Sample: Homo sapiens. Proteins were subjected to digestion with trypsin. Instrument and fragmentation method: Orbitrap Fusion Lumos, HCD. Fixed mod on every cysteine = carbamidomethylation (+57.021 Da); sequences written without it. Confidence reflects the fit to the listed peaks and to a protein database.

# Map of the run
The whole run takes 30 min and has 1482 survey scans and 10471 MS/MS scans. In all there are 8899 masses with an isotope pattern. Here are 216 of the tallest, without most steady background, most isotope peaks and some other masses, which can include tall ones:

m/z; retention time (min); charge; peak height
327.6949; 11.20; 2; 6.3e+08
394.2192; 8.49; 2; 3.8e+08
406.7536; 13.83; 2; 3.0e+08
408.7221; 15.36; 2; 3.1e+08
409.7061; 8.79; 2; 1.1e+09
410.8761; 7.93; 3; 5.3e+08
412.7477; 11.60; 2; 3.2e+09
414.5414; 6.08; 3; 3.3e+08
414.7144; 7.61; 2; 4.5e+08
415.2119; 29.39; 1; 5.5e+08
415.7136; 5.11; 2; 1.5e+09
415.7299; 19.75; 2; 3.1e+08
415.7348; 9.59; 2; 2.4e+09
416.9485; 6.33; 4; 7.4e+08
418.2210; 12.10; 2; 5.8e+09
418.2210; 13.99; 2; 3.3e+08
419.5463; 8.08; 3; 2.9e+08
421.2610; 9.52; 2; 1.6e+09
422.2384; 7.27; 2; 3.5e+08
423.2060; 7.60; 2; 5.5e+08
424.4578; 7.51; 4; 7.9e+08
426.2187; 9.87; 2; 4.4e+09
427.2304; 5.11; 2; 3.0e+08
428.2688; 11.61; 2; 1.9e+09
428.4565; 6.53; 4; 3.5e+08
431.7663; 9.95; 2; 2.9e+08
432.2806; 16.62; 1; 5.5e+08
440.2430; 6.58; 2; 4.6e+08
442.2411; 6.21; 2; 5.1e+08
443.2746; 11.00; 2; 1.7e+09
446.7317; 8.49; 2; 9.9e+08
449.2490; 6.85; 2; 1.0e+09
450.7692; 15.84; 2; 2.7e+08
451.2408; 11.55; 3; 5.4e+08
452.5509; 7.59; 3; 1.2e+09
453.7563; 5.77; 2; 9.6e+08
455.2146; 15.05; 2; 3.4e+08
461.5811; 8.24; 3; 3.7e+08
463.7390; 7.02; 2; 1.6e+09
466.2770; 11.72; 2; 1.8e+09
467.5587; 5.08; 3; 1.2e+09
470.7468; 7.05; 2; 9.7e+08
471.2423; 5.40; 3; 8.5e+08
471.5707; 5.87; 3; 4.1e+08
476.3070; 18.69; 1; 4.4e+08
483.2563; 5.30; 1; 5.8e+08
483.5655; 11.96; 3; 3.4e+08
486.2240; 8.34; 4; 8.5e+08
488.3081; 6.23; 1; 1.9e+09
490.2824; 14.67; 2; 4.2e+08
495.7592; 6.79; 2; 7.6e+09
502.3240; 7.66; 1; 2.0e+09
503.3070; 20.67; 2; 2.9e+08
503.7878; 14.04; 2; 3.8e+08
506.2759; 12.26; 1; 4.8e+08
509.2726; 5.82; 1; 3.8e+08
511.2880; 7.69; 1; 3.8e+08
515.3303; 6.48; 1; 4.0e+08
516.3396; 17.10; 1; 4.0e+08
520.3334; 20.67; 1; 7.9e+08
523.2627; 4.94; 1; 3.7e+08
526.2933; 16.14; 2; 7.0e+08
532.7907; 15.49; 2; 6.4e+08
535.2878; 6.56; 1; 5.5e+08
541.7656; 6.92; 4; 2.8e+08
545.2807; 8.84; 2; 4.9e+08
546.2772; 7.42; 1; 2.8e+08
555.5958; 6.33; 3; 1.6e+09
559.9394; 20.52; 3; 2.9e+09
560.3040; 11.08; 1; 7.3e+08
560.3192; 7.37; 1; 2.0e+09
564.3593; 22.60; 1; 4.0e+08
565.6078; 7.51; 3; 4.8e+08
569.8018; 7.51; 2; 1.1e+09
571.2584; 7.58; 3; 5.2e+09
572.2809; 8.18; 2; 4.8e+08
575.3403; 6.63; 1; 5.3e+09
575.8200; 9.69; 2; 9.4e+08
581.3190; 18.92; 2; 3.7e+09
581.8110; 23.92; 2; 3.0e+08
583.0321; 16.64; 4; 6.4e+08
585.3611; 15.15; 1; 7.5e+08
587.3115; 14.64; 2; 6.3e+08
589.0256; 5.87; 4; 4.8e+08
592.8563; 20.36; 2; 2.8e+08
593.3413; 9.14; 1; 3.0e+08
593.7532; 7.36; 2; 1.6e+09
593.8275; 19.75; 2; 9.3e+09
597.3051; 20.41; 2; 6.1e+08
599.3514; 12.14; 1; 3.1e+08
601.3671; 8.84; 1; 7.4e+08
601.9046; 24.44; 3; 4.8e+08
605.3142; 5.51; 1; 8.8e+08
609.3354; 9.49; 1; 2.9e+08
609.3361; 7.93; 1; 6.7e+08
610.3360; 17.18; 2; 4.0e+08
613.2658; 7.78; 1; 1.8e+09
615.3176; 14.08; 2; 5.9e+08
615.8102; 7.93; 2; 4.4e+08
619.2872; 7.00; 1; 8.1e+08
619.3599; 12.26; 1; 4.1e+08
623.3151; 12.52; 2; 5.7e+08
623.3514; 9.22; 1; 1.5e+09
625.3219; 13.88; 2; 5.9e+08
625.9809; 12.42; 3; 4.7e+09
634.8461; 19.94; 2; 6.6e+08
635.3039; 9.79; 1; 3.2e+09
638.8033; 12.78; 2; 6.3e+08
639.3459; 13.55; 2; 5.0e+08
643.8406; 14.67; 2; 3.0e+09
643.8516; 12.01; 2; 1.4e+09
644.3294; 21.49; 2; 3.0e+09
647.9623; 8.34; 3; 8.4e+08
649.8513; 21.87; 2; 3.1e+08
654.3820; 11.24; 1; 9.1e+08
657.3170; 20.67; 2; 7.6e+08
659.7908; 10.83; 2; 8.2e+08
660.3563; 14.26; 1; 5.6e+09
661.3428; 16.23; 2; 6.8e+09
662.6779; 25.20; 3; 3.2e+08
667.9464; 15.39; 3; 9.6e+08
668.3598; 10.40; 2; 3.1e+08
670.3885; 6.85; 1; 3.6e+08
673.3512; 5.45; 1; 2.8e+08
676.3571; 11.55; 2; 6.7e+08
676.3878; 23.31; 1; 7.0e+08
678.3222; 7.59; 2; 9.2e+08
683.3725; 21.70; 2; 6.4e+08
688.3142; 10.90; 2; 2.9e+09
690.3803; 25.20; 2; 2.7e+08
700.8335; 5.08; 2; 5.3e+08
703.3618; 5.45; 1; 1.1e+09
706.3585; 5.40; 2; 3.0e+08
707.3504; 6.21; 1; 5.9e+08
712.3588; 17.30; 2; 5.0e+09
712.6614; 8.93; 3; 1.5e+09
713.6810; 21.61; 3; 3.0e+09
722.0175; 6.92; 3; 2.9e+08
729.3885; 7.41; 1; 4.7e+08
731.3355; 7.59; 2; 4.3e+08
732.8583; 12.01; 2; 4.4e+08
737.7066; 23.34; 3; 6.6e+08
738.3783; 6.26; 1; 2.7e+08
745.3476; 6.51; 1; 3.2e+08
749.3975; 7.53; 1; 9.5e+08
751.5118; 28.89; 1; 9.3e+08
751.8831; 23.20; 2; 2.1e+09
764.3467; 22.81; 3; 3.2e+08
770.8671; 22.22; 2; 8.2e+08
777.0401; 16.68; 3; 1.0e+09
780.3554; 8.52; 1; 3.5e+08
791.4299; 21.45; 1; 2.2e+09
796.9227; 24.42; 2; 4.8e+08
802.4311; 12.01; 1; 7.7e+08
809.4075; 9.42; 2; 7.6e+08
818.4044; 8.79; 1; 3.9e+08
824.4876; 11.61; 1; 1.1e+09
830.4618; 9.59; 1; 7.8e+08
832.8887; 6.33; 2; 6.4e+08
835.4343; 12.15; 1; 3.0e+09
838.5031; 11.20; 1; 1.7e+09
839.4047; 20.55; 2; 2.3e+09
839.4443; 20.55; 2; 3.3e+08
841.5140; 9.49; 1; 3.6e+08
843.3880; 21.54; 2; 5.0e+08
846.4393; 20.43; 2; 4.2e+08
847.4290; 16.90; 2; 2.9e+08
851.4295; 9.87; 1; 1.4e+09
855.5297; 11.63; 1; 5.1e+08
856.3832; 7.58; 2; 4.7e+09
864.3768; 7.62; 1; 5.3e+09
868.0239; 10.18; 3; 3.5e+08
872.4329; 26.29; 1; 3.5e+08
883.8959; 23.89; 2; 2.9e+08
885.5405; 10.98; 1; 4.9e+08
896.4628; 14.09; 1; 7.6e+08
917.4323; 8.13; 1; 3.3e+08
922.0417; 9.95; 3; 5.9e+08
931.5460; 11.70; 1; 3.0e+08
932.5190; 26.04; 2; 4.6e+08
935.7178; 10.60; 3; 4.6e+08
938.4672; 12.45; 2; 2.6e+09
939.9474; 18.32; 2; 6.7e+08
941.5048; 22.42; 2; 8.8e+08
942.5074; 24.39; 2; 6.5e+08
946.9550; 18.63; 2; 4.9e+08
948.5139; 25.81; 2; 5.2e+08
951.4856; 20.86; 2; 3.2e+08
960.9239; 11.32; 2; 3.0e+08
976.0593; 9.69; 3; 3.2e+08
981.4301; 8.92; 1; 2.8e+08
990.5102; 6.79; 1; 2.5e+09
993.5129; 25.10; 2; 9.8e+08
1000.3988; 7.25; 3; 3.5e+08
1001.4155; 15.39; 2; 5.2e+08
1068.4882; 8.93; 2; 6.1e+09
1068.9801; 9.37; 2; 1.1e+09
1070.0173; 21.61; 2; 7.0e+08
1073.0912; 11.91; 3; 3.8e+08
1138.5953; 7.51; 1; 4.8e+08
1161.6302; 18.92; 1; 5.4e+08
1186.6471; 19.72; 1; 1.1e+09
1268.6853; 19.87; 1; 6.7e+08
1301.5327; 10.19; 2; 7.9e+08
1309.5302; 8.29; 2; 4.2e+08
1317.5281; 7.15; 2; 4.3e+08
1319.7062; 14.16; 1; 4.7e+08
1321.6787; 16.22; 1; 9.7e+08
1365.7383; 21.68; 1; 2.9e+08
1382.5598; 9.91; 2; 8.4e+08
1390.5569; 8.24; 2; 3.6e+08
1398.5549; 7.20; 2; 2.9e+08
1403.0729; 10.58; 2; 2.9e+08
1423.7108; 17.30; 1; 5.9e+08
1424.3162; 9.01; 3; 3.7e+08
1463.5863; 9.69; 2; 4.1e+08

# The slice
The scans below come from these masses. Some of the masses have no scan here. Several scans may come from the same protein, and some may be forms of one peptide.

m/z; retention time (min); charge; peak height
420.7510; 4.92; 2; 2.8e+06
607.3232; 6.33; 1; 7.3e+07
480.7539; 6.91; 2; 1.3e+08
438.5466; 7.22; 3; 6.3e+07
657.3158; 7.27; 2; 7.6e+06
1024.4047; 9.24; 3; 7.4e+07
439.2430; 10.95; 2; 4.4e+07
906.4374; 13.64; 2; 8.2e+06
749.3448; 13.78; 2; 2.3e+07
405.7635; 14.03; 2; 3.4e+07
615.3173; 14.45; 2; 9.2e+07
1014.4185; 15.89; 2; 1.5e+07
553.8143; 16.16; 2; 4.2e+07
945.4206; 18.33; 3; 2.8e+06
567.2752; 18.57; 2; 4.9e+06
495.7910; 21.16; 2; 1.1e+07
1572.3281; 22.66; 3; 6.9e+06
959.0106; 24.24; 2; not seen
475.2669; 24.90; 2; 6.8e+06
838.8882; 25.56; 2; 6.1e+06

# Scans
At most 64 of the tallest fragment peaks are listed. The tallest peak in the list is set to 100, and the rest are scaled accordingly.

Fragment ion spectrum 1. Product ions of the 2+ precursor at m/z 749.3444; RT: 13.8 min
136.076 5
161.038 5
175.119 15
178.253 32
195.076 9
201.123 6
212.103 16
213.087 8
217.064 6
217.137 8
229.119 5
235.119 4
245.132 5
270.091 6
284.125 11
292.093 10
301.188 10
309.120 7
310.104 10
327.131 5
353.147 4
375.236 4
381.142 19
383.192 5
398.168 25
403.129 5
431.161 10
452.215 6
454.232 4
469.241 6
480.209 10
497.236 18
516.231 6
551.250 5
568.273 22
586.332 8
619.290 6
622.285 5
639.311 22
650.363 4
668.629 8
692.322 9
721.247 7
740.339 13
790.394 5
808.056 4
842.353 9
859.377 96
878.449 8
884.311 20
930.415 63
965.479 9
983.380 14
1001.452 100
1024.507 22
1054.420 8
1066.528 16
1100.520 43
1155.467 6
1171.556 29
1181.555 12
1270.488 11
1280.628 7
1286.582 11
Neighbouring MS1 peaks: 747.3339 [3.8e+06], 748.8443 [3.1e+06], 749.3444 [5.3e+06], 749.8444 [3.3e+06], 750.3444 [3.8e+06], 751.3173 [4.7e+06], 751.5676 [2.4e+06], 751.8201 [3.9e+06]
Peptide matches:
1) NPDAVAAPYCYTR: 99%
Protein: Apolipoprotein(a) (LPA, P08519)
Ions assigned: y8 at 1001.45, y6 at 859.38, y7 at 930.42, y9 at 1100.52, y10 at 1171.56, b4 at 398.17, b6 at 568.27, b7 at 639.31, b4-17 at 381.14, b5 at 497.24, b2 at 212.10, y1 at 175.12, prec-18^2 at 740.34, y11 at 1286.58, PDA internal at 284.13, b3-17 at 310.10, b5-17 at 480.21, b2-17 at 195.08, y6-17 at 842.35, y12^2 at 692.32, PD internal at 213.09, b3-18 at 309.12, a5 at 469.24, PDAV internal at 383.19, immonium Y at 136.08, b3 at 327.13, b7-17 at 622.29, b6-17 at 551.25, PDAVA internal at 454.23

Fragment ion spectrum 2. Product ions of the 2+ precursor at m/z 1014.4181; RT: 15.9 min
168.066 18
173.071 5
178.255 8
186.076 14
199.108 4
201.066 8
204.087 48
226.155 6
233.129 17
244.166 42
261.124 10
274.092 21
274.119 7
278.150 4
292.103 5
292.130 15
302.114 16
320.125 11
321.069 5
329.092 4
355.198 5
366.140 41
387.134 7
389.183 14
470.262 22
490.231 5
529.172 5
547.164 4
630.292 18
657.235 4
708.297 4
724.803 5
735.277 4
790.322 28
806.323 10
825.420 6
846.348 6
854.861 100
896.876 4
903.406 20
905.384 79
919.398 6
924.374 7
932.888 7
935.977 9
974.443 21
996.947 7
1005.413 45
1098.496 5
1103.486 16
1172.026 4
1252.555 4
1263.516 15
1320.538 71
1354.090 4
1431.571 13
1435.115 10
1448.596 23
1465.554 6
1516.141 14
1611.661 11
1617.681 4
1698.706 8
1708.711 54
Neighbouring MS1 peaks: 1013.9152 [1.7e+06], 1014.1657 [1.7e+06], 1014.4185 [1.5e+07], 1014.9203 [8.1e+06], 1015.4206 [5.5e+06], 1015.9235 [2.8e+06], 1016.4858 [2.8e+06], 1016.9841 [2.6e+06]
Peptide matches:
1) W[+31.9898]TPYQGCEALCCPEPK: 90%
Protein: C4b-binding protein alpha chain (C4BPA, P04003)
Ions assigned: y14^2 at 854.86, y15^2 at 905.38, y11 at 1320.54, y14 at 1708.71, prec-18^2 at 1005.41, y2 at 244.17, y6 at 790.32, y12 at 1448.60, y4 at 470.26, y8 at 974.44, y7 at 903.41, y5 at 630.29, PY-28 internal at 233.13, b2-18 at 302.11, y9 at 1103.49, y10 at 1263.52, a2 at 292.13, a3 at 389.18, y12-17 at 1431.57, b2 at 320.13, y13 at 1611.66, PY internal at 261.12, CPE internal at 387.13, LC internal at 274.12, y2-18 at 226.16, y14-17^2 at 846.35, CC internal at 321.07, y3-18 at 355.20, TPYQ internal at 490.23, y12^2 at 724.80, PYQGCE internal at 735.28, y15-17^2 at 896.88, TP internal at 199.11, b5 at 708.30, CCPE internal at 547.16

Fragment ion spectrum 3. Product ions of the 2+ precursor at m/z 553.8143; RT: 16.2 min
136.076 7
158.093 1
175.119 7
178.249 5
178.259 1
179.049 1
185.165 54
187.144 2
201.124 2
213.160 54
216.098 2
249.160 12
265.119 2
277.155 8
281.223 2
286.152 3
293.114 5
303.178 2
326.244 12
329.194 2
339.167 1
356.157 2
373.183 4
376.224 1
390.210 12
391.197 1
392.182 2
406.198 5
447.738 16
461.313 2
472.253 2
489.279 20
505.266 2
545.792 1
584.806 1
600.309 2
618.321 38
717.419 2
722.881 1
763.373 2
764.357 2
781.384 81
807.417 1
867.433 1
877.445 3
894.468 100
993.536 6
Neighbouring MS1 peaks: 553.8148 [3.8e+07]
Peptide matches:
1) LVLFLDGSSR: 50%
Ions assigned: y8 at 894.47, y7 at 781.38, a2 at 185.17, b2 at 213.16, y8^2 at 447.74, b3 at 326.24, y1 at 175.12, y9 at 993.54, y8-17 at 877.45, y7-17 at 764.36, y7-18 at 763.37, y7^2 at 391.20, y1-17 at 158.09

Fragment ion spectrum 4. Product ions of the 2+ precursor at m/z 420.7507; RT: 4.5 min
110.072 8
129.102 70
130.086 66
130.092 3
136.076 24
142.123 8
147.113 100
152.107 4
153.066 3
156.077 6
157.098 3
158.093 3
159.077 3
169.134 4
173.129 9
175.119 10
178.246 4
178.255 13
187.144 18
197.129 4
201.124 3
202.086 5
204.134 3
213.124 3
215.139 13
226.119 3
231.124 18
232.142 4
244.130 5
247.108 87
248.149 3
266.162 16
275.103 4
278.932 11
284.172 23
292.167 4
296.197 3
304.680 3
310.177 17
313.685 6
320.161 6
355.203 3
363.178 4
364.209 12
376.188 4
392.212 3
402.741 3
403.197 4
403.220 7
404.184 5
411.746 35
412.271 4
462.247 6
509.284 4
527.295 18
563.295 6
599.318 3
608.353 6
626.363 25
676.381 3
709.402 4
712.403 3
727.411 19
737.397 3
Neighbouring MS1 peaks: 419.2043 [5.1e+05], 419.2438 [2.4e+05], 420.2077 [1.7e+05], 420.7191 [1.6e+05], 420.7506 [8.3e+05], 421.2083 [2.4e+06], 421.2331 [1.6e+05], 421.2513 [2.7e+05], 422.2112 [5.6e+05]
Peptide matches:
1) KDLSLHK: 90%
Protein: Phospholipid-transporting ATPase ABCA1 (ABCA1, O95477)
Ions assigned: y1 at 147.11, y1-18 at 129.10, y1-17 at 130.09, prec-18^2 at 411.75, y2 at 284.17, y2-18 at 266.16, immonium H at 110.07, b2 at 244.13, b2-18 at 226.12, b6-18 at 676.38, y6 at 712.40

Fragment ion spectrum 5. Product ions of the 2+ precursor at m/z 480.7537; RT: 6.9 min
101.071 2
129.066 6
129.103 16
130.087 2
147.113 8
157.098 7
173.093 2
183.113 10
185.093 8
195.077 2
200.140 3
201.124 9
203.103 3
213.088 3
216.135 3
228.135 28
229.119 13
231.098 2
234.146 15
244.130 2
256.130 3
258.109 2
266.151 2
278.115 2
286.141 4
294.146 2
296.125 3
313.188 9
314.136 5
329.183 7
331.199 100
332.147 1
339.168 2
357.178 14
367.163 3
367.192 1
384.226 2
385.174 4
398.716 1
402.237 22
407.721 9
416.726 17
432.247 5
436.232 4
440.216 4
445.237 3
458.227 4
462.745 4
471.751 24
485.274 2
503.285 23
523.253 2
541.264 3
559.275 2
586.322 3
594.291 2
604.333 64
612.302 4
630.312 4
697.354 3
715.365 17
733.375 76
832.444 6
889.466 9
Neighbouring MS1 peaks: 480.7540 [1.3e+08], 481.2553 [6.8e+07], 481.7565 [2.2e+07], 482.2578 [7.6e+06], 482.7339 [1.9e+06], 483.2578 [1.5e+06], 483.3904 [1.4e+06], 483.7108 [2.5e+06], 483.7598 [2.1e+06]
Peptide matches:
1) TPAATSTPSK: 50%
2) EVQTNELK: 10%
The evidence is split between these peptides.
Protein: Cip1-interacting zinc finger protein (CIZ1, Q9ULV3), if the peptide is right
Ions assigned, taking the likeliest candidate: y3 at 331.20, prec-18^2 at 471.75, y1-18 at 129.10, y2 at 234.15, y3-18 at 313.19, y1 at 147.11, y4 at 432.25, b7 at 630.31, b7-18 at 612.30, STP internal at 286.14, y2-18 at 216.14, y1-17 at 130.09, AAT internal at 244.13

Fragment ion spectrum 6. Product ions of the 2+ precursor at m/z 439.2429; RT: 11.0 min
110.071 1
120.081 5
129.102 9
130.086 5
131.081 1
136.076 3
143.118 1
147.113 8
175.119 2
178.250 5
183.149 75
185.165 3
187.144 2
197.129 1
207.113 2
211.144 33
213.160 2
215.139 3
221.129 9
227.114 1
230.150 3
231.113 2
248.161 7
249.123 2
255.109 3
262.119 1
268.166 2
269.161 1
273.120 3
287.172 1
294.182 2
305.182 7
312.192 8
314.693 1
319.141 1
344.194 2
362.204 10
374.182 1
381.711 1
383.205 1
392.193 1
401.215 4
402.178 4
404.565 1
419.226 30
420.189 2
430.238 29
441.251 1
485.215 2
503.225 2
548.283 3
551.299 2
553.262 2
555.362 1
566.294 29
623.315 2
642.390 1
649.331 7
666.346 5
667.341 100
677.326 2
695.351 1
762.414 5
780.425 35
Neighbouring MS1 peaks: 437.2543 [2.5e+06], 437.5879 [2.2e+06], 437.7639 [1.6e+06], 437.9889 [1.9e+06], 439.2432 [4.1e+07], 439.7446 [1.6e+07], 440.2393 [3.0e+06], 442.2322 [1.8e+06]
Peptide matches:
1) TFIPGTNK: 90%
Protein: Apolipoprotein(a) (LPA, P08519)
Ions assigned: y4 at 419.23, prec-18^2 at 430.24, b3 at 362.20, y1-18 at 129.10, a2 at 221.13, y1 at 147.11, y1-17 at 130.09, immonium F at 120.08, y4-18 at 401.22, GTN internal at 273.12, GTN-18 internal at 255.11, b3-18 at 344.19, IPG internal at 268.17, b2 at 249.12, b2-18 at 231.11, b4-18 at 441.25

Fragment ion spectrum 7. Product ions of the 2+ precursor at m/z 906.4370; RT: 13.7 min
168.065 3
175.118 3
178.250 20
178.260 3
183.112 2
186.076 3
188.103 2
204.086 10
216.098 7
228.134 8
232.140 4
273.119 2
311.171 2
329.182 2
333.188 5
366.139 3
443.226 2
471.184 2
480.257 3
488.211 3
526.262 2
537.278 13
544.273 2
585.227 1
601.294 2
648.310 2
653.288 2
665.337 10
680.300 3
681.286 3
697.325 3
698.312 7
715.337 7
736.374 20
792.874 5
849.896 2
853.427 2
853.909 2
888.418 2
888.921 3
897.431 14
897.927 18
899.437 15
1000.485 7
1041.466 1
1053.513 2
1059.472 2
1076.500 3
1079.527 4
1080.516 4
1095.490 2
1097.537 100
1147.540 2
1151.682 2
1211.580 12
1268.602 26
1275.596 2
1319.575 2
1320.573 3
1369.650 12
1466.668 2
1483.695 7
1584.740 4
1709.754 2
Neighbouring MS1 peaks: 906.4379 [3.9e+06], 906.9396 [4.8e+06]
Peptide matches:
1) INTNTGNPTYAQGFTGR: 99%
Protein: Immunoglobulin heavy variable 7-4-1 (IGHV7-4-1, A0A0J9YVY3)
Ions assigned: y10 at 1097.54, y12 at 1268.60, y7 at 736.37, prec-17^2 at 897.93, y8 at 899.44, prec-18^2 at 897.43, y5 at 537.28, y11 at 1211.58, y13 at 1369.65, y6 at 665.34, b2 at 228.13, b7 at 715.34, y14 at 1483.70, b7-17 at 698.31, y9 at 1000.49, NT internal at 216.10, y15^2 at 792.87, y3 at 333.19, y10-18 at 1079.53, y15 at 1584.74, y2 at 232.14, y10-17 at 1080.52, b7-18 at 697.33, b10 at 1076.50, y1 at 175.12, y4 at 480.26, b3 at 329.18, b5 at 544.27, y6-17 at 648.31, b3-18 at 311.17, b12 at 1275.60, y16^2 at 849.90, y14-17 at 1466.67, b5-18 at 526.26, b10-17 at 1059.47, b11 at 1147.54, b6 at 601.29, NTG internal at 273.12, b4 at 443.23, NT-28 internal at 188.10

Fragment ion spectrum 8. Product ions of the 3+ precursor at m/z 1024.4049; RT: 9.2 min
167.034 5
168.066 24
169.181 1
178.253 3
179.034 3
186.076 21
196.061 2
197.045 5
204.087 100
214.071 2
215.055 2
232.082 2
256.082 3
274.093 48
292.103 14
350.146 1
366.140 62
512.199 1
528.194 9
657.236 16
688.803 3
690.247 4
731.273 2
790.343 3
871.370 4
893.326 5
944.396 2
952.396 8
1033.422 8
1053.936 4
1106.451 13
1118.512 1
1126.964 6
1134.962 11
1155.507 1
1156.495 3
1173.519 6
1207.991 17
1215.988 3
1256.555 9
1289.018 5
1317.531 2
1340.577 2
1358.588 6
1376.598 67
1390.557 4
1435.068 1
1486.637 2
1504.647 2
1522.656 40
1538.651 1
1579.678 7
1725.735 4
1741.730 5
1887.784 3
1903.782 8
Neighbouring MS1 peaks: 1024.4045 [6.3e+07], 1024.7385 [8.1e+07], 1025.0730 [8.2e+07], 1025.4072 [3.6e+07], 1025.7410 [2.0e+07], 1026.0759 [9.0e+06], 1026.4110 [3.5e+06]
Peptide matches: no reliable match

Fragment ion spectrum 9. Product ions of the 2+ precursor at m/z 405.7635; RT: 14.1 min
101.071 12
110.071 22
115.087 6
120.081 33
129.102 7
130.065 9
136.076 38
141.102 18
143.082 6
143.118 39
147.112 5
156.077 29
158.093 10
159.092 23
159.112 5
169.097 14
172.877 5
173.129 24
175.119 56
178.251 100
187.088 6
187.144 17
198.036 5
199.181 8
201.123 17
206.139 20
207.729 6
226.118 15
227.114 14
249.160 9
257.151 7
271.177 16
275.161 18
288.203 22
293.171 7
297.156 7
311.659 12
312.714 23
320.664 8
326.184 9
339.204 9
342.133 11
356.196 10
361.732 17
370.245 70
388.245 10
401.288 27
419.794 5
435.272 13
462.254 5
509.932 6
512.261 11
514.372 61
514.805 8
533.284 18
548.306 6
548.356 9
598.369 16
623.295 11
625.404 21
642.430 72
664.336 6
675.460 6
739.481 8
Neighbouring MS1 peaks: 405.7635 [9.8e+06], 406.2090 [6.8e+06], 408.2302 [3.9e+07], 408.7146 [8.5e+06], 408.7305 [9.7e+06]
Peptide matches:
1) APLQLLR: 40%
2) PAQLLLR: 10%
3) PAQILLR: 10%
4) PAQILIR: 10%
Ions assigned, taking the likeliest candidate: y5 at 642.43, y6^2 at 370.25, y1 at 175.12, y3 at 401.29, y2 at 288.20, y5-17 at 625.40, a2 at 141.10, y6-17^2 at 361.73, y2-17 at 271.18, b2 at 169.10, immonium Q at 101.07, y1-17 at 158.09, PLQ internal at 339.20, y6 at 739.48

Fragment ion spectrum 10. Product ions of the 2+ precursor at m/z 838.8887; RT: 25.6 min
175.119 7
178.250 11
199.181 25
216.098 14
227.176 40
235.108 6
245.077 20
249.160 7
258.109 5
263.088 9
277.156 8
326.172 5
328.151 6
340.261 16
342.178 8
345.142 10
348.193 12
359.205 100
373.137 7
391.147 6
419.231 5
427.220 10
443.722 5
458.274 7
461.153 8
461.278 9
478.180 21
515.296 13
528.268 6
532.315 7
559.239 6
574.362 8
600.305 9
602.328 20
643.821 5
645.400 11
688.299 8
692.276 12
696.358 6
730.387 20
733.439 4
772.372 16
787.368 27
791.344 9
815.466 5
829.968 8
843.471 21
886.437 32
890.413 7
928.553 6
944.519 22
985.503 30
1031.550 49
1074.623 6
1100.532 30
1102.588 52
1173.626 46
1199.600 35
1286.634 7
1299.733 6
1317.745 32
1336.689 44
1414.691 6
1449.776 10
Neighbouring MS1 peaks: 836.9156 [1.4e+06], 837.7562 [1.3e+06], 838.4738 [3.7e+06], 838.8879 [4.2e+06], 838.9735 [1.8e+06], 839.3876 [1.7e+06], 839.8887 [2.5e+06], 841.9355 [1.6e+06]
Peptide matches:
1) TPEVTCVVVDVSQED: 98%
Protein: Immunoglobulin heavy constant gamma 4 (IGHG4, P01861)
Ions assigned: b11 at 1199.60, b8 at 886.44, b10 at 1100.53, b9 at 985.50, b7 at 787.37, y4 at 478.18, y2-18 at 245.08, y6 at 692.28, SQE internal at 345.14, b4 at 427.22, y2 at 263.09, y7 at 791.34, y4-17 at 461.15, b6 at 688.30, b12 at 1286.63, y3-18 at 373.14, y8 at 890.41, y3 at 391.15, b3 at 328.15, b5 at 528.27, b13 at 1414.69, y5-18 at 559.24, PEV internal at 326.17

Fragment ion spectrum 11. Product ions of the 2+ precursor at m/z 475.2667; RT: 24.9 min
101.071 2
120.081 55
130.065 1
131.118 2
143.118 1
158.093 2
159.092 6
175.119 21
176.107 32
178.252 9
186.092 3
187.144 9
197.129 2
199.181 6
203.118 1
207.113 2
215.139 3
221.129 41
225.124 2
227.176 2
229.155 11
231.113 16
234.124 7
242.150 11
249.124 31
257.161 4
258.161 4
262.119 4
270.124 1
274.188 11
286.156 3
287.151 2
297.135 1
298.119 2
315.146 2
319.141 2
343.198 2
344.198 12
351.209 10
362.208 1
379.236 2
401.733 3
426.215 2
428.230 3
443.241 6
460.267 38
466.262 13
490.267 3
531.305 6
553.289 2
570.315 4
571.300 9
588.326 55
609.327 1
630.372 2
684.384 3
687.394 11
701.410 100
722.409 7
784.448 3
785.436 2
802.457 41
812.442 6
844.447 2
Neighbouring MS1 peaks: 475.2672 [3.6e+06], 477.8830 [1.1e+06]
Peptide matches:
1) FTIRYHI: 55%
2) FTIYRHI: 10%
These differ by one swap of neighbours.
Protein: Ubiquitin conjugation factor E4 B (UBE4B, O95155), if the peptide is right
Ions assigned, taking the likeliest candidate: y5 at 701.41, immonium F at 120.08, y4 at 588.33, y6 at 802.46, a2 at 221.13, b2 at 249.12, b2-18 at 231.11, prec-18^2 at 466.26, b3-18 at 344.20, y5^2 at 351.21, y4-17 at 571.30, TI-28 internal at 187.14, y4-18 at 570.32, TI internal at 215.14, y4-17^2 at 286.16, y5-17 at 684.38, y6^2 at 401.73, y6-18 at 784.45, y6-17 at 785.44, TI-18 internal at 197.13, b3 at 362.21

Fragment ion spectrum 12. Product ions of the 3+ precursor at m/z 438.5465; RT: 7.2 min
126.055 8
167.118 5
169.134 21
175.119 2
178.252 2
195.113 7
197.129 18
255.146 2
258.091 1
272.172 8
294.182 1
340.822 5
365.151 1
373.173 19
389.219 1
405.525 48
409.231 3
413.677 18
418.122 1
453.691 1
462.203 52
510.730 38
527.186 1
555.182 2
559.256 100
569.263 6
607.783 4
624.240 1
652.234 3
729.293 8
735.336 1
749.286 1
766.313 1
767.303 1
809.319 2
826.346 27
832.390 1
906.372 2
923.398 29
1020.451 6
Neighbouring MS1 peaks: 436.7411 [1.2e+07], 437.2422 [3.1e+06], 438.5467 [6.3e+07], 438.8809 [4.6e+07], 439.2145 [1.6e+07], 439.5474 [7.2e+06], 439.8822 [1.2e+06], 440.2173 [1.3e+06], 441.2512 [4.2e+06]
Peptide matches:
1) VPPPPPCCHPR: 99%
Protein: Immunoglobulin alpha-2 heavy chain (P0DOX2) (or a close relative)
Ions assigned: y9^2 at 559.26, y7^2 at 462.20, y10^3 at 405.53, y8^2 at 510.73, y7 at 923.40, y6 at 826.35, a2 at 169.13, y9^3 at 373.17, b2 at 197.13, y6^2 at 413.68, y2 at 272.17, y5 at 729.29, PP internal at 195.11, y4 at 569.26, y8 at 1020.45, PP-28 internal at 167.12, y8^3 at 340.82, y10^2 at 607.78, y3 at 409.23, PPCCH internal at 652.23, y7-17 at 906.37, y1 at 175.12, y6-17 at 809.32, PCCH internal at 555.18, y2-17 at 255.15, PCC internal at 418.12, PC internal at 258.09, PPPP internal at 389.22, y5^2 at 365.15, b3 at 294.18, PPPCCH internal at 749.29, y7-17^2 at 453.69

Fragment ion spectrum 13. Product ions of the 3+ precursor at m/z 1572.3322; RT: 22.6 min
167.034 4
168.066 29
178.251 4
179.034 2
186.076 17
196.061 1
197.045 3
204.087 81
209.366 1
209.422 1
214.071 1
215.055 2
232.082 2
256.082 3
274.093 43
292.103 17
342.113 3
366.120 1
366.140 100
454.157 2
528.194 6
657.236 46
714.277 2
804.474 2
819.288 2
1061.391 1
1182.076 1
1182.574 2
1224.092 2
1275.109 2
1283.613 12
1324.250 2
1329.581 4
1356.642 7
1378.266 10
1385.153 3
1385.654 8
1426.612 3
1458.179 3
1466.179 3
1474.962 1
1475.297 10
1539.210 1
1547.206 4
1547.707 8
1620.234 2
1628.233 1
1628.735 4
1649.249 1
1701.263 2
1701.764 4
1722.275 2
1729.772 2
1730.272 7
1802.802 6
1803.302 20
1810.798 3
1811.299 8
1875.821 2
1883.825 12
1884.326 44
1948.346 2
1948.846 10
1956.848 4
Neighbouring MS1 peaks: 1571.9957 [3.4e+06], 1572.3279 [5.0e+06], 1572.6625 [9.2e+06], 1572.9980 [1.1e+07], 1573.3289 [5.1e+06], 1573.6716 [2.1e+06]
Peptide matches: no peptide assigned

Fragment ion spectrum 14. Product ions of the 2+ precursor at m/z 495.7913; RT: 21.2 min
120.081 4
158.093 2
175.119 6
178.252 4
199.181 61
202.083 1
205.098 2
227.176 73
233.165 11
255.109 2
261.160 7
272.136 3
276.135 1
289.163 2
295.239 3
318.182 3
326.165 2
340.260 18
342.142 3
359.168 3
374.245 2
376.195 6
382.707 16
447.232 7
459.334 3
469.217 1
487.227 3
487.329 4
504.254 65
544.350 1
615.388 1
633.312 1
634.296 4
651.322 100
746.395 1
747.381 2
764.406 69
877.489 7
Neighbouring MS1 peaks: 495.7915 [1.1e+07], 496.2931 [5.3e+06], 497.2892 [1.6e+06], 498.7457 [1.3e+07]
Peptide matches:
1) LLSLGM[+15.9949]KGR: 35%
Ions assigned: b2 at 227.18, y7 at 764.41, a2 at 199.18, y7^2 at 382.71, y8 at 877.49, y1 at 175.12, y7-17 at 747.38, y1-17 at 158.09, M[+15.9949]K internal at 276.14, y7-18 at 746.40

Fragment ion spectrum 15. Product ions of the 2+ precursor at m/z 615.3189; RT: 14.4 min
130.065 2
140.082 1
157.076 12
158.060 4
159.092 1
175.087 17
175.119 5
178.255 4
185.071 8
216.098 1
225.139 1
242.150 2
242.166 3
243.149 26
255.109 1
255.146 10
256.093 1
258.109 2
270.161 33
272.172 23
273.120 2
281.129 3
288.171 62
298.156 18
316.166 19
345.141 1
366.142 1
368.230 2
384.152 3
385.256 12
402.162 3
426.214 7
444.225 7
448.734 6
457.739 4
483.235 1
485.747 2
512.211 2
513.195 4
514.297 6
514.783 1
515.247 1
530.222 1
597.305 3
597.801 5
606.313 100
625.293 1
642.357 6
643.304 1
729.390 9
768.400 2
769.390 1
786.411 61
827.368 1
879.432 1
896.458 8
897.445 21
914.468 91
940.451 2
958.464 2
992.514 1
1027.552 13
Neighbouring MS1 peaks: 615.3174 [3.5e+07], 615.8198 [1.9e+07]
Peptide matches:
1) W[+15.9949]LQGSQELPR: 90%
Protein: Immunoglobulin alpha-2 heavy chain (P0DOX2) (or a close relative)
Ions assigned: prec-18^2 at 606.31, y8 at 914.47, a2 at 288.17, y7 at 786.41, y2 at 272.17, y8-17 at 897.45, b2 at 316.17, b2-18 at 298.16, a1 at 175.09, y9 at 1027.55, y3 at 385.26, y2-17 at 255.15, y6 at 729.39, y8-18 at 896.46, b3 at 444.23, b3-18 at 426.21, y5 at 642.36, y8-18^2 at 448.73, y4 at 514.30, y1 at 175.12, y8^2 at 457.74, GSQE internal at 402.16, QGS internal at 273.12, b8 at 958.46, y3-17 at 368.23, QE internal at 258.11, b8-18 at 940.45, y7-18 at 768.40, LQ internal at 242.15, QGS-18 internal at 255.11, SQ internal at 216.10, b7-18 at 827.37, immonium W at 159.09, b4-18 at 483.24, SQE internal at 345.14, y7-17 at 769.39

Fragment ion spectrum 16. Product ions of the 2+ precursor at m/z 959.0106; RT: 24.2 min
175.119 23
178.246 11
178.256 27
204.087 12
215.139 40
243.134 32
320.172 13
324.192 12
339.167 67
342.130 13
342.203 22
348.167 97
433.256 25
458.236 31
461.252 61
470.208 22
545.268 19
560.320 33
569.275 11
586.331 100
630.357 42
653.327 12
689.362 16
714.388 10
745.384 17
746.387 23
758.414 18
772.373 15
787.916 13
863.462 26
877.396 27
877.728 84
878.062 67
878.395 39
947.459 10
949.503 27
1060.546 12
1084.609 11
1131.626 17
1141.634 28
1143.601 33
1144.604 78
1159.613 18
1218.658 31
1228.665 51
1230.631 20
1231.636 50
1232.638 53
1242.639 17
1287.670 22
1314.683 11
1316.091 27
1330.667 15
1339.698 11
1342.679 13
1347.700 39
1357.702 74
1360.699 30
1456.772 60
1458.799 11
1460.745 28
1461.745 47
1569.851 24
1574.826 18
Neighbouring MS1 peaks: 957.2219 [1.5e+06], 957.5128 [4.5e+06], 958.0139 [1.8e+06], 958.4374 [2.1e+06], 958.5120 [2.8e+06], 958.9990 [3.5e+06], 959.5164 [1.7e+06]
Peptide matches:
1) LLDLSSGDLLSEVERNR as its M+1 isotope: 60%
Protein: Nck-associated protein 5 (NCKAP5, O14513), if the peptide is right
Ions assigned: y10 2nd isotope at 1232.64, y10 isotope at 1231.64, y13 at 1461.75, prec-18^2 at 949.50, y1 at 175.12, b3 at 342.20, y11 at 1287.67, y10 at 1230.63, y14 at 1574.83, y14^2 at 787.92, b3-18 at 324.19

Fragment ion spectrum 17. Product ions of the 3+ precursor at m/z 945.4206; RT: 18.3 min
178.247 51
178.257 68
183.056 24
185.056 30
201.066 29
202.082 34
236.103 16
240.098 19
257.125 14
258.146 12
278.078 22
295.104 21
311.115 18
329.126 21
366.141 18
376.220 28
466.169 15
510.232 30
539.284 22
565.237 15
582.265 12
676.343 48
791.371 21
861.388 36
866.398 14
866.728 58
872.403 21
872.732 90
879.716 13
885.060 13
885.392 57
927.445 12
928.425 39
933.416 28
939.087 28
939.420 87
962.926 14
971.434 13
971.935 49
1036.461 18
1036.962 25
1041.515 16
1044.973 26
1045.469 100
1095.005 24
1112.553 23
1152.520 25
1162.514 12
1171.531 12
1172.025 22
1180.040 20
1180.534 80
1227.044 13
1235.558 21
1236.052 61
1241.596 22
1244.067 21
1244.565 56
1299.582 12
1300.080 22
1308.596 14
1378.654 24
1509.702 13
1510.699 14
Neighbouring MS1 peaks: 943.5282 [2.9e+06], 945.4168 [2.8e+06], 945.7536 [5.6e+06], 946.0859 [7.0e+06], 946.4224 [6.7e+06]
Peptide matches:
1) W[+31.9898]QEGNVFSCSVMHEALHNHYTQK: 40%
Protein: Immunoglobulin heavy constant gamma 4 (IGHG4, P01861), if the peptide is right
Ions assigned: y22^3 at 872.73, prec-18^3 at 939.42, y21-17^2 at 1236.05, y21^2 at 1244.57, y5 at 676.34, y3 at 376.22, y17^2 at 1044.97, y17-17^2 isotope at 1036.96, y4 at 539.28, y20-17^2 isotope at 1172.03, y22-17^2 at 1300.08, y21-18^2 at 1235.56, b2-18 at 329.13, y20^2 at 1180.04, y17-17^2 at 1036.46, y16-17^2 at 962.93, y22^2 at 1308.60, y16^2 at 971.43, y2-17 at 258.15, y22-18^2 at 1299.58, y20-17^2 at 1171.53, y7 at 927.45

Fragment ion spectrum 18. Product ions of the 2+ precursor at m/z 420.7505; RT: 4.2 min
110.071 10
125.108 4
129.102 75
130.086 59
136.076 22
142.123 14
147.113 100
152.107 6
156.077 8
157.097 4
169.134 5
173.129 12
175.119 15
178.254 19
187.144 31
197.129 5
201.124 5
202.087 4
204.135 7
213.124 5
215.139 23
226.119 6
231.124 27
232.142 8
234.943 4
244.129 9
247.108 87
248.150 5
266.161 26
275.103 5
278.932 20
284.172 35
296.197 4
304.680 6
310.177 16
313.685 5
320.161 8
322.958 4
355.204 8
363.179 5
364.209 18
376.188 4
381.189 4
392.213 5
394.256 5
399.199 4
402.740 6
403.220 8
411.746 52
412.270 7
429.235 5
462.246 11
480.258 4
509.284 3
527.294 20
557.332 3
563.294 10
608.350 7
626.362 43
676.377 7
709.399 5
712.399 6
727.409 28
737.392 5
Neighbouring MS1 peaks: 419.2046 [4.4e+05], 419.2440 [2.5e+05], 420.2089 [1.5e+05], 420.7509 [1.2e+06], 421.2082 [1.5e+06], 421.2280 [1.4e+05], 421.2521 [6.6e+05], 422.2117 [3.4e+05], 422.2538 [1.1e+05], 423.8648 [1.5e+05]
Same precursor as scan 4 and at about the same time. Shared peaks include scan 4's b2, y1, y2 and y6.
Peptide matches:
1) KDLSLHK: 90%
Protein: Phospholipid-transporting ATPase ABCA1 (ABCA1, O95477)
Ions assigned: y1 at 147.11, y1-18 at 129.10, y1-17 at 130.09, prec-18^2 at 411.75, y2 at 284.17, y2-18 at 266.16, immonium H at 110.07, b2 at 244.13, b6-18 at 676.38, y6 at 712.40, b2-18 at 226.12, DLSL internal at 429.24, b5 at 557.33

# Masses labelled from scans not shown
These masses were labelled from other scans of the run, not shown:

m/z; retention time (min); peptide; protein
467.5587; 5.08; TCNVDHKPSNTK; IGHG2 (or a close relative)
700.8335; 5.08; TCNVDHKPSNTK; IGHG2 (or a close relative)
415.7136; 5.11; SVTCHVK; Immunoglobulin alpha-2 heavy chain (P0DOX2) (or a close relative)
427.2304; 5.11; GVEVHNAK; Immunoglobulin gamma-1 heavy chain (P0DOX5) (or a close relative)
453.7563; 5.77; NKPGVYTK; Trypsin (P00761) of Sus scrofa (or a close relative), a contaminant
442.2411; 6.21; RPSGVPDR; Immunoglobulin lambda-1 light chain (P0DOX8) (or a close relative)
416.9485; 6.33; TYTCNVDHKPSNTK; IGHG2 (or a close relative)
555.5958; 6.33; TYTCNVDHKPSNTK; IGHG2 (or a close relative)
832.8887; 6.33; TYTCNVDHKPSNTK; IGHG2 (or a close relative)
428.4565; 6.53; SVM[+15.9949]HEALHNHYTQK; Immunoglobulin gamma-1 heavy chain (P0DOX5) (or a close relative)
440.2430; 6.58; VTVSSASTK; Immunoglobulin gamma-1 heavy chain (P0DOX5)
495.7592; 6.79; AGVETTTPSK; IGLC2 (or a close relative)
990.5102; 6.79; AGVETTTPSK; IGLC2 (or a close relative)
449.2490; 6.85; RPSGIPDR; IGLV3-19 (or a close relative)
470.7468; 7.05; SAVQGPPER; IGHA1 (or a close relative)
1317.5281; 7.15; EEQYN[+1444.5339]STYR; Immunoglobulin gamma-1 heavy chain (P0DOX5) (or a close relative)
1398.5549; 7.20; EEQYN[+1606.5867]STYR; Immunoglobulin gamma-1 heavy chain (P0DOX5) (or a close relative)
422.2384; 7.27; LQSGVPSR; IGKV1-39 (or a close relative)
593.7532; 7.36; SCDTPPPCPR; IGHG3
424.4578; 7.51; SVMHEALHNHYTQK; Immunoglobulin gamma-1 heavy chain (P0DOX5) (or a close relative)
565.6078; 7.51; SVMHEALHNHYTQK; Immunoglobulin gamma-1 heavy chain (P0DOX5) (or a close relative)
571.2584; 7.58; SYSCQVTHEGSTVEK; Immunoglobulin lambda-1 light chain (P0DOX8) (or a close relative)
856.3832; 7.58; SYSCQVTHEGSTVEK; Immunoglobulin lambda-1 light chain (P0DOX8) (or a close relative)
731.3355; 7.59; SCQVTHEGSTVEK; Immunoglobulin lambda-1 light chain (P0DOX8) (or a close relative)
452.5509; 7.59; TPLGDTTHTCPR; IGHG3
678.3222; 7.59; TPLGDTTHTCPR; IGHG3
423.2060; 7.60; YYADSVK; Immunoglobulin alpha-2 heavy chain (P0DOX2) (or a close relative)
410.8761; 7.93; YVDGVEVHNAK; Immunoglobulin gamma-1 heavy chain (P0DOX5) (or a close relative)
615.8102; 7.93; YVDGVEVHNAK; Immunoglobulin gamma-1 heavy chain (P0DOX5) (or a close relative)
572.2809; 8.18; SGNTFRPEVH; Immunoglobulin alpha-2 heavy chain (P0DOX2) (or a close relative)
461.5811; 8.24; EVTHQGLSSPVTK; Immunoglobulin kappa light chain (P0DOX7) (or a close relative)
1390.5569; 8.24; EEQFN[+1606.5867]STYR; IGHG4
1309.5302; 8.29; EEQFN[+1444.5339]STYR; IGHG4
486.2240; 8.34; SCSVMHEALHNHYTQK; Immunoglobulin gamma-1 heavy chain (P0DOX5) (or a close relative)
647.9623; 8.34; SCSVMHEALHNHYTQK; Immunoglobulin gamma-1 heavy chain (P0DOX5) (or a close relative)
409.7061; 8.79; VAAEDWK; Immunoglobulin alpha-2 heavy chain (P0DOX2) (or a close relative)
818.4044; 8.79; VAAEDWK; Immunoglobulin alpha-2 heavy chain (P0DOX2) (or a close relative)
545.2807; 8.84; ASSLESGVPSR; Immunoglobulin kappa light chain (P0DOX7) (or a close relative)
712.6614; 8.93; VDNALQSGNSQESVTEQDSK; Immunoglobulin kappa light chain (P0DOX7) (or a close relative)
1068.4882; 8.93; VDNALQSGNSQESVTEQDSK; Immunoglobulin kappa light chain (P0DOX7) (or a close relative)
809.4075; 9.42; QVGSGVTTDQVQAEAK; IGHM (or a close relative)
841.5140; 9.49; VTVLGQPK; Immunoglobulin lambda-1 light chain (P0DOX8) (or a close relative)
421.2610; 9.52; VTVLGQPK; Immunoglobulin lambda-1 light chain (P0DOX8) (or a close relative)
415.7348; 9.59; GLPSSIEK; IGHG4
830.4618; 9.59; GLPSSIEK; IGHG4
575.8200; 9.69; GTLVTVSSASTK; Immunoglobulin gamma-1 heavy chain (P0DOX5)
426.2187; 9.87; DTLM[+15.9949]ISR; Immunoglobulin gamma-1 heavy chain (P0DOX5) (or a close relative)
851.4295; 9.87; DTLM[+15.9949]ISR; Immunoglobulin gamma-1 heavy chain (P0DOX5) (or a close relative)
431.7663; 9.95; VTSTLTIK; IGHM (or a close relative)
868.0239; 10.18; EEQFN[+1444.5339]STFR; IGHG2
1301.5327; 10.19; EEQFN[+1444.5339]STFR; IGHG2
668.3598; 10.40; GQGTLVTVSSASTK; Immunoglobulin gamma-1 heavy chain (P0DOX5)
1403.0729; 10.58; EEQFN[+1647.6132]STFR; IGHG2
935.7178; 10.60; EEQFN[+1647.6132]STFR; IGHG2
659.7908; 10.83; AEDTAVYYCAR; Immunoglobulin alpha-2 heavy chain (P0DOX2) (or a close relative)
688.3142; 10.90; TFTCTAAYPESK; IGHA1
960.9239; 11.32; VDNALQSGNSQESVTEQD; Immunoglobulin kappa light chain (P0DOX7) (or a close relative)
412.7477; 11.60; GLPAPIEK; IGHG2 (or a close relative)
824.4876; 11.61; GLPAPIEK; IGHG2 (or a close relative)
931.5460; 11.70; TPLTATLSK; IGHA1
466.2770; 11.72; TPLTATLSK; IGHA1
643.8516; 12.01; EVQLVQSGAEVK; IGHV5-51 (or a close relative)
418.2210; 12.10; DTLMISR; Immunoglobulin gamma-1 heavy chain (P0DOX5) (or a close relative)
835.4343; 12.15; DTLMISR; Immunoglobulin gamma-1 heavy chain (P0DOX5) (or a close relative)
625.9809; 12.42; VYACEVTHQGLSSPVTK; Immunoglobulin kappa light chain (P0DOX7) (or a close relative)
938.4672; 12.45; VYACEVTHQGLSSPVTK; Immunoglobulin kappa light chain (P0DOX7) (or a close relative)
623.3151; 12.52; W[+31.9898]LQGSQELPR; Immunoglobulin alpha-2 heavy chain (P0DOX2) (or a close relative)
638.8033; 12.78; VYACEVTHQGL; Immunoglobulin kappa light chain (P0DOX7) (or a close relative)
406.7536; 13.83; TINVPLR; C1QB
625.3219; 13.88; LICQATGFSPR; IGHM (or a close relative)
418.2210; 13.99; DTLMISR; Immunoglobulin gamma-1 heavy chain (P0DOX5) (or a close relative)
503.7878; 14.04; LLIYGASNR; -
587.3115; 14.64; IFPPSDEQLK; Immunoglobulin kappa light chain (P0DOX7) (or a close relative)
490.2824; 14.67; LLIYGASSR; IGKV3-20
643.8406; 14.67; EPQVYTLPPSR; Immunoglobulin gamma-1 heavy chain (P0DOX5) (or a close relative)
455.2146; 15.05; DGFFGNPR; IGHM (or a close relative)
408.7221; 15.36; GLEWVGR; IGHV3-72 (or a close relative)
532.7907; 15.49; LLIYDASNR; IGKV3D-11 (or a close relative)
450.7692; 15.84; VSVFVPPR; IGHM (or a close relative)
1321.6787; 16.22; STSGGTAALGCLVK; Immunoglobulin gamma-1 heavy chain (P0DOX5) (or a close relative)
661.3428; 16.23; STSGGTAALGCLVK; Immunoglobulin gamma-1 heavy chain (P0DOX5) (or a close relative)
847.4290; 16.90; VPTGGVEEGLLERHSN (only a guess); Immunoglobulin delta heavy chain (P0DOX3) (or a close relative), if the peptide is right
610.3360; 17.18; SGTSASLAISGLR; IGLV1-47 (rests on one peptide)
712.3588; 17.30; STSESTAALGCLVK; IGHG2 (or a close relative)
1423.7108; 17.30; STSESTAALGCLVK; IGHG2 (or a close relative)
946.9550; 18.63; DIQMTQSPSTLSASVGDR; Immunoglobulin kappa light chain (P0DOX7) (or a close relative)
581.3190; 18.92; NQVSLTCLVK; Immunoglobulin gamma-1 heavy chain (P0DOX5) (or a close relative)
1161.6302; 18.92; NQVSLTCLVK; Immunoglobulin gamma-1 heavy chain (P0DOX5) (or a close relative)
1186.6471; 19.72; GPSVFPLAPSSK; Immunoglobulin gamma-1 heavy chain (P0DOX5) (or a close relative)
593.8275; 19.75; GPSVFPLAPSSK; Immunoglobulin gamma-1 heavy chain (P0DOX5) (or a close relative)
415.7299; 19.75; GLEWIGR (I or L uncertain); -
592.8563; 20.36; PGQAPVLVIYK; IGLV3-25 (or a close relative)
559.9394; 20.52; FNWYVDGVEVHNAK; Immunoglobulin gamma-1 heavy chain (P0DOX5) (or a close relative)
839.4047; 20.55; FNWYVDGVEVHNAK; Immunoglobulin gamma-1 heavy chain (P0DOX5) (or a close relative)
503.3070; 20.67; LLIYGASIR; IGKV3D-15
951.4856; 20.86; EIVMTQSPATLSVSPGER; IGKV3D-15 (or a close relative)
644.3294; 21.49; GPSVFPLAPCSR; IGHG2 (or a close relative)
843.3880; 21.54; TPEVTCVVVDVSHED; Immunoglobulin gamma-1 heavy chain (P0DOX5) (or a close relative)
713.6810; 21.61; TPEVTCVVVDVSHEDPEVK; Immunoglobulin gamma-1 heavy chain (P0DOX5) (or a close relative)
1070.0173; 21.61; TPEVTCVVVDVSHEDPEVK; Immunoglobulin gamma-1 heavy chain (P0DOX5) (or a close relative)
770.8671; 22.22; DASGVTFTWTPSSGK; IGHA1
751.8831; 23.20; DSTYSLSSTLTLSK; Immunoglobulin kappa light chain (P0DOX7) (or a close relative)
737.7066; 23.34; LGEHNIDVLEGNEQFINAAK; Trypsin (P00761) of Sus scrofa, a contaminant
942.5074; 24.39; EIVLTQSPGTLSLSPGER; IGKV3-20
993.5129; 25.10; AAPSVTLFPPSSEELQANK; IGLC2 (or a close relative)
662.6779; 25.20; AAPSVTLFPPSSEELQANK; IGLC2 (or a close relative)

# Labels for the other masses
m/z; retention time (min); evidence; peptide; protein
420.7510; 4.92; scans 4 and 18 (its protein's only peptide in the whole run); KDLSLHK; ABCA1 (rests on one peptide)
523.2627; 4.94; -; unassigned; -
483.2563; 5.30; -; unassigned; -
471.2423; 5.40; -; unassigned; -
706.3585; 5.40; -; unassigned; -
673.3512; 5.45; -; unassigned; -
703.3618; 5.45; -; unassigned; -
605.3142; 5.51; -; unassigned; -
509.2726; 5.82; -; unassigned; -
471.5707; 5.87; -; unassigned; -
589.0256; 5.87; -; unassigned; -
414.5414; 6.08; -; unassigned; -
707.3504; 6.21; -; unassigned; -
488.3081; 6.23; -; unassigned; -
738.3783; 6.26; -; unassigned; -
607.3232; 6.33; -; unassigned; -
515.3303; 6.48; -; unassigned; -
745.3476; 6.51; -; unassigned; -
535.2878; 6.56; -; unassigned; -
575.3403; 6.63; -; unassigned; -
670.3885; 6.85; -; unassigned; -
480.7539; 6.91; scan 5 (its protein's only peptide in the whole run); TPAATSTPSK (uncertain); CIZ1, if the peptide is right (rests on one peptide)
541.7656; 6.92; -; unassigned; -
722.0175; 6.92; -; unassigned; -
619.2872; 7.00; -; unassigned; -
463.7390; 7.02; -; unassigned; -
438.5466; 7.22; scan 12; VPPPPPCCHPR; Immunoglobulin alpha-2 heavy chain (P0DOX2) (or a close relative)
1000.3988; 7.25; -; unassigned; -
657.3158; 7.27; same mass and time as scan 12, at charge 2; VPPPPPCCHPR; Immunoglobulin alpha-2 heavy chain (P0DOX2) (or a close relative)
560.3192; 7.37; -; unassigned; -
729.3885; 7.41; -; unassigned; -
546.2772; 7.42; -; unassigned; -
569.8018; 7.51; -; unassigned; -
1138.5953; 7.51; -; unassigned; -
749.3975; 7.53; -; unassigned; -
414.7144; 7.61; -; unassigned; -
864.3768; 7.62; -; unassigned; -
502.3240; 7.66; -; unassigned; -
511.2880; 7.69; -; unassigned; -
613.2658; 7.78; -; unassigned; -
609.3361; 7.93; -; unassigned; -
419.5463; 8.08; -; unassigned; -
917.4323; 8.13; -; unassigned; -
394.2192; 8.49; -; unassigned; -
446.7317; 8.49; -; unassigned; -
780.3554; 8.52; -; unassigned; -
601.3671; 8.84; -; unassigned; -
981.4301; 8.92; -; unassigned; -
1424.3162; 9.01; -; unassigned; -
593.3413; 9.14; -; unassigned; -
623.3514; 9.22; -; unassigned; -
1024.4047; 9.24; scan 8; unassigned; -
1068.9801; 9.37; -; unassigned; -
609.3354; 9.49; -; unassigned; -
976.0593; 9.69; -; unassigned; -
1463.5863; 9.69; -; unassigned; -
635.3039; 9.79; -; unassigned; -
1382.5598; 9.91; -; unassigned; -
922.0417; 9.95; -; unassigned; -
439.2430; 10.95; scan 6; TFIPGTNK; LPA
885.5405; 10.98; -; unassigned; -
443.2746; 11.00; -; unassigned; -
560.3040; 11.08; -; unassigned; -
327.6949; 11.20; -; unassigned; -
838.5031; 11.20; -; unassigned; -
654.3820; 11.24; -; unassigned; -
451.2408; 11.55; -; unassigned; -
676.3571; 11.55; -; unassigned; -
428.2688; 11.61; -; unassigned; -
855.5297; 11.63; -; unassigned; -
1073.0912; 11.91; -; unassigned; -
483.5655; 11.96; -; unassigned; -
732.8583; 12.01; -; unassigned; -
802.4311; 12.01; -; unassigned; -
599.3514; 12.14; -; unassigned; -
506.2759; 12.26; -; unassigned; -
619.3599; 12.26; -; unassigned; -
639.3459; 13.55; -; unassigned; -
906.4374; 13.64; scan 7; INTNTGNPTYAQGFTGR; IGHV7-4-1
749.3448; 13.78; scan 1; NPDAVAAPYCYTR; LPA
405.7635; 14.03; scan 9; APLQLLR (only a guess); -
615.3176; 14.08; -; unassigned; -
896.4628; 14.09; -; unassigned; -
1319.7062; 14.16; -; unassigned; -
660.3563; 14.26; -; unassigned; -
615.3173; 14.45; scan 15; W[+15.9949]LQGSQELPR; Immunoglobulin alpha-2 heavy chain (P0DOX2) (or a close relative)
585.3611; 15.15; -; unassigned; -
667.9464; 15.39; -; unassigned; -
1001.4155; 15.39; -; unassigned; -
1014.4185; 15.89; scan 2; W[+31.9898]TPYQGCEALCCPEPK; C4BPA
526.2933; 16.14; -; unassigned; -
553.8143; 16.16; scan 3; LVLFLDGSSR (uncertain); -
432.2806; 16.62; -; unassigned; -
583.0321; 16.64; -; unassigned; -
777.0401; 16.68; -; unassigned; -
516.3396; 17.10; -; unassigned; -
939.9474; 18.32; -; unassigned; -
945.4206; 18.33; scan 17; W[+31.9898]QEGNVFSCSVMHEALHNHYTQK (only a guess); IGHG4, if the peptide is right
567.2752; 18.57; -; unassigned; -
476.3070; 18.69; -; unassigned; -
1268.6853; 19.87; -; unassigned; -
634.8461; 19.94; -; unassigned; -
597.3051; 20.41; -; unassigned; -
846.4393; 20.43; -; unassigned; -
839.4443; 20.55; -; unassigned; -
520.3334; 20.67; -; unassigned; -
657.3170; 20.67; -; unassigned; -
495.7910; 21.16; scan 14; LLSLGM[+15.9949]KGR (only a guess); -
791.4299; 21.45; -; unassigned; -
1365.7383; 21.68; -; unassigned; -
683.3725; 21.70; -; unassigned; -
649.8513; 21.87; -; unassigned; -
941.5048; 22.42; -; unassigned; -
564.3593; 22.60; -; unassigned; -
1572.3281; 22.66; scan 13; unassigned; -
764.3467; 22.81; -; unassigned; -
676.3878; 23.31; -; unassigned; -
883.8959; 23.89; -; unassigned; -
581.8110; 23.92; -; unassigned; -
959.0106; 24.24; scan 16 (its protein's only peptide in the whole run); LLDLSSGDLLSEVERNR as its M+1 isotope (uncertain); NCKAP5, if the peptide is right (rests on one peptide)
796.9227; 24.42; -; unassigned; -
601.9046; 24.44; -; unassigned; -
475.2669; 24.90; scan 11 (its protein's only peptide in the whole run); FTIRYHI (uncertain); UBE4B, if the peptide is right (rests on one peptide)
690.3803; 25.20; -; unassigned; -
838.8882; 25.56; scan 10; TPEVTCVVVDVSQED; IGHG4
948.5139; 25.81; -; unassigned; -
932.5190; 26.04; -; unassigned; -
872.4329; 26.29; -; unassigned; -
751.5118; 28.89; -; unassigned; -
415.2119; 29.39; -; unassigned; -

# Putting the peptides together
- Scans 1 and 6: 2 peptides of Apolipoprotein(a) (LPA, P08519). These scans cover residues 79-91 and 1754-1761 of its 2040 residues.
- Scans 12 and 15: 2 peptides of Immunoglobulin alpha-2 heavy chain (P0DOX2). These scans cover residues 218-228 and 366-375 of its 455 residues. Each could also come from a close relative.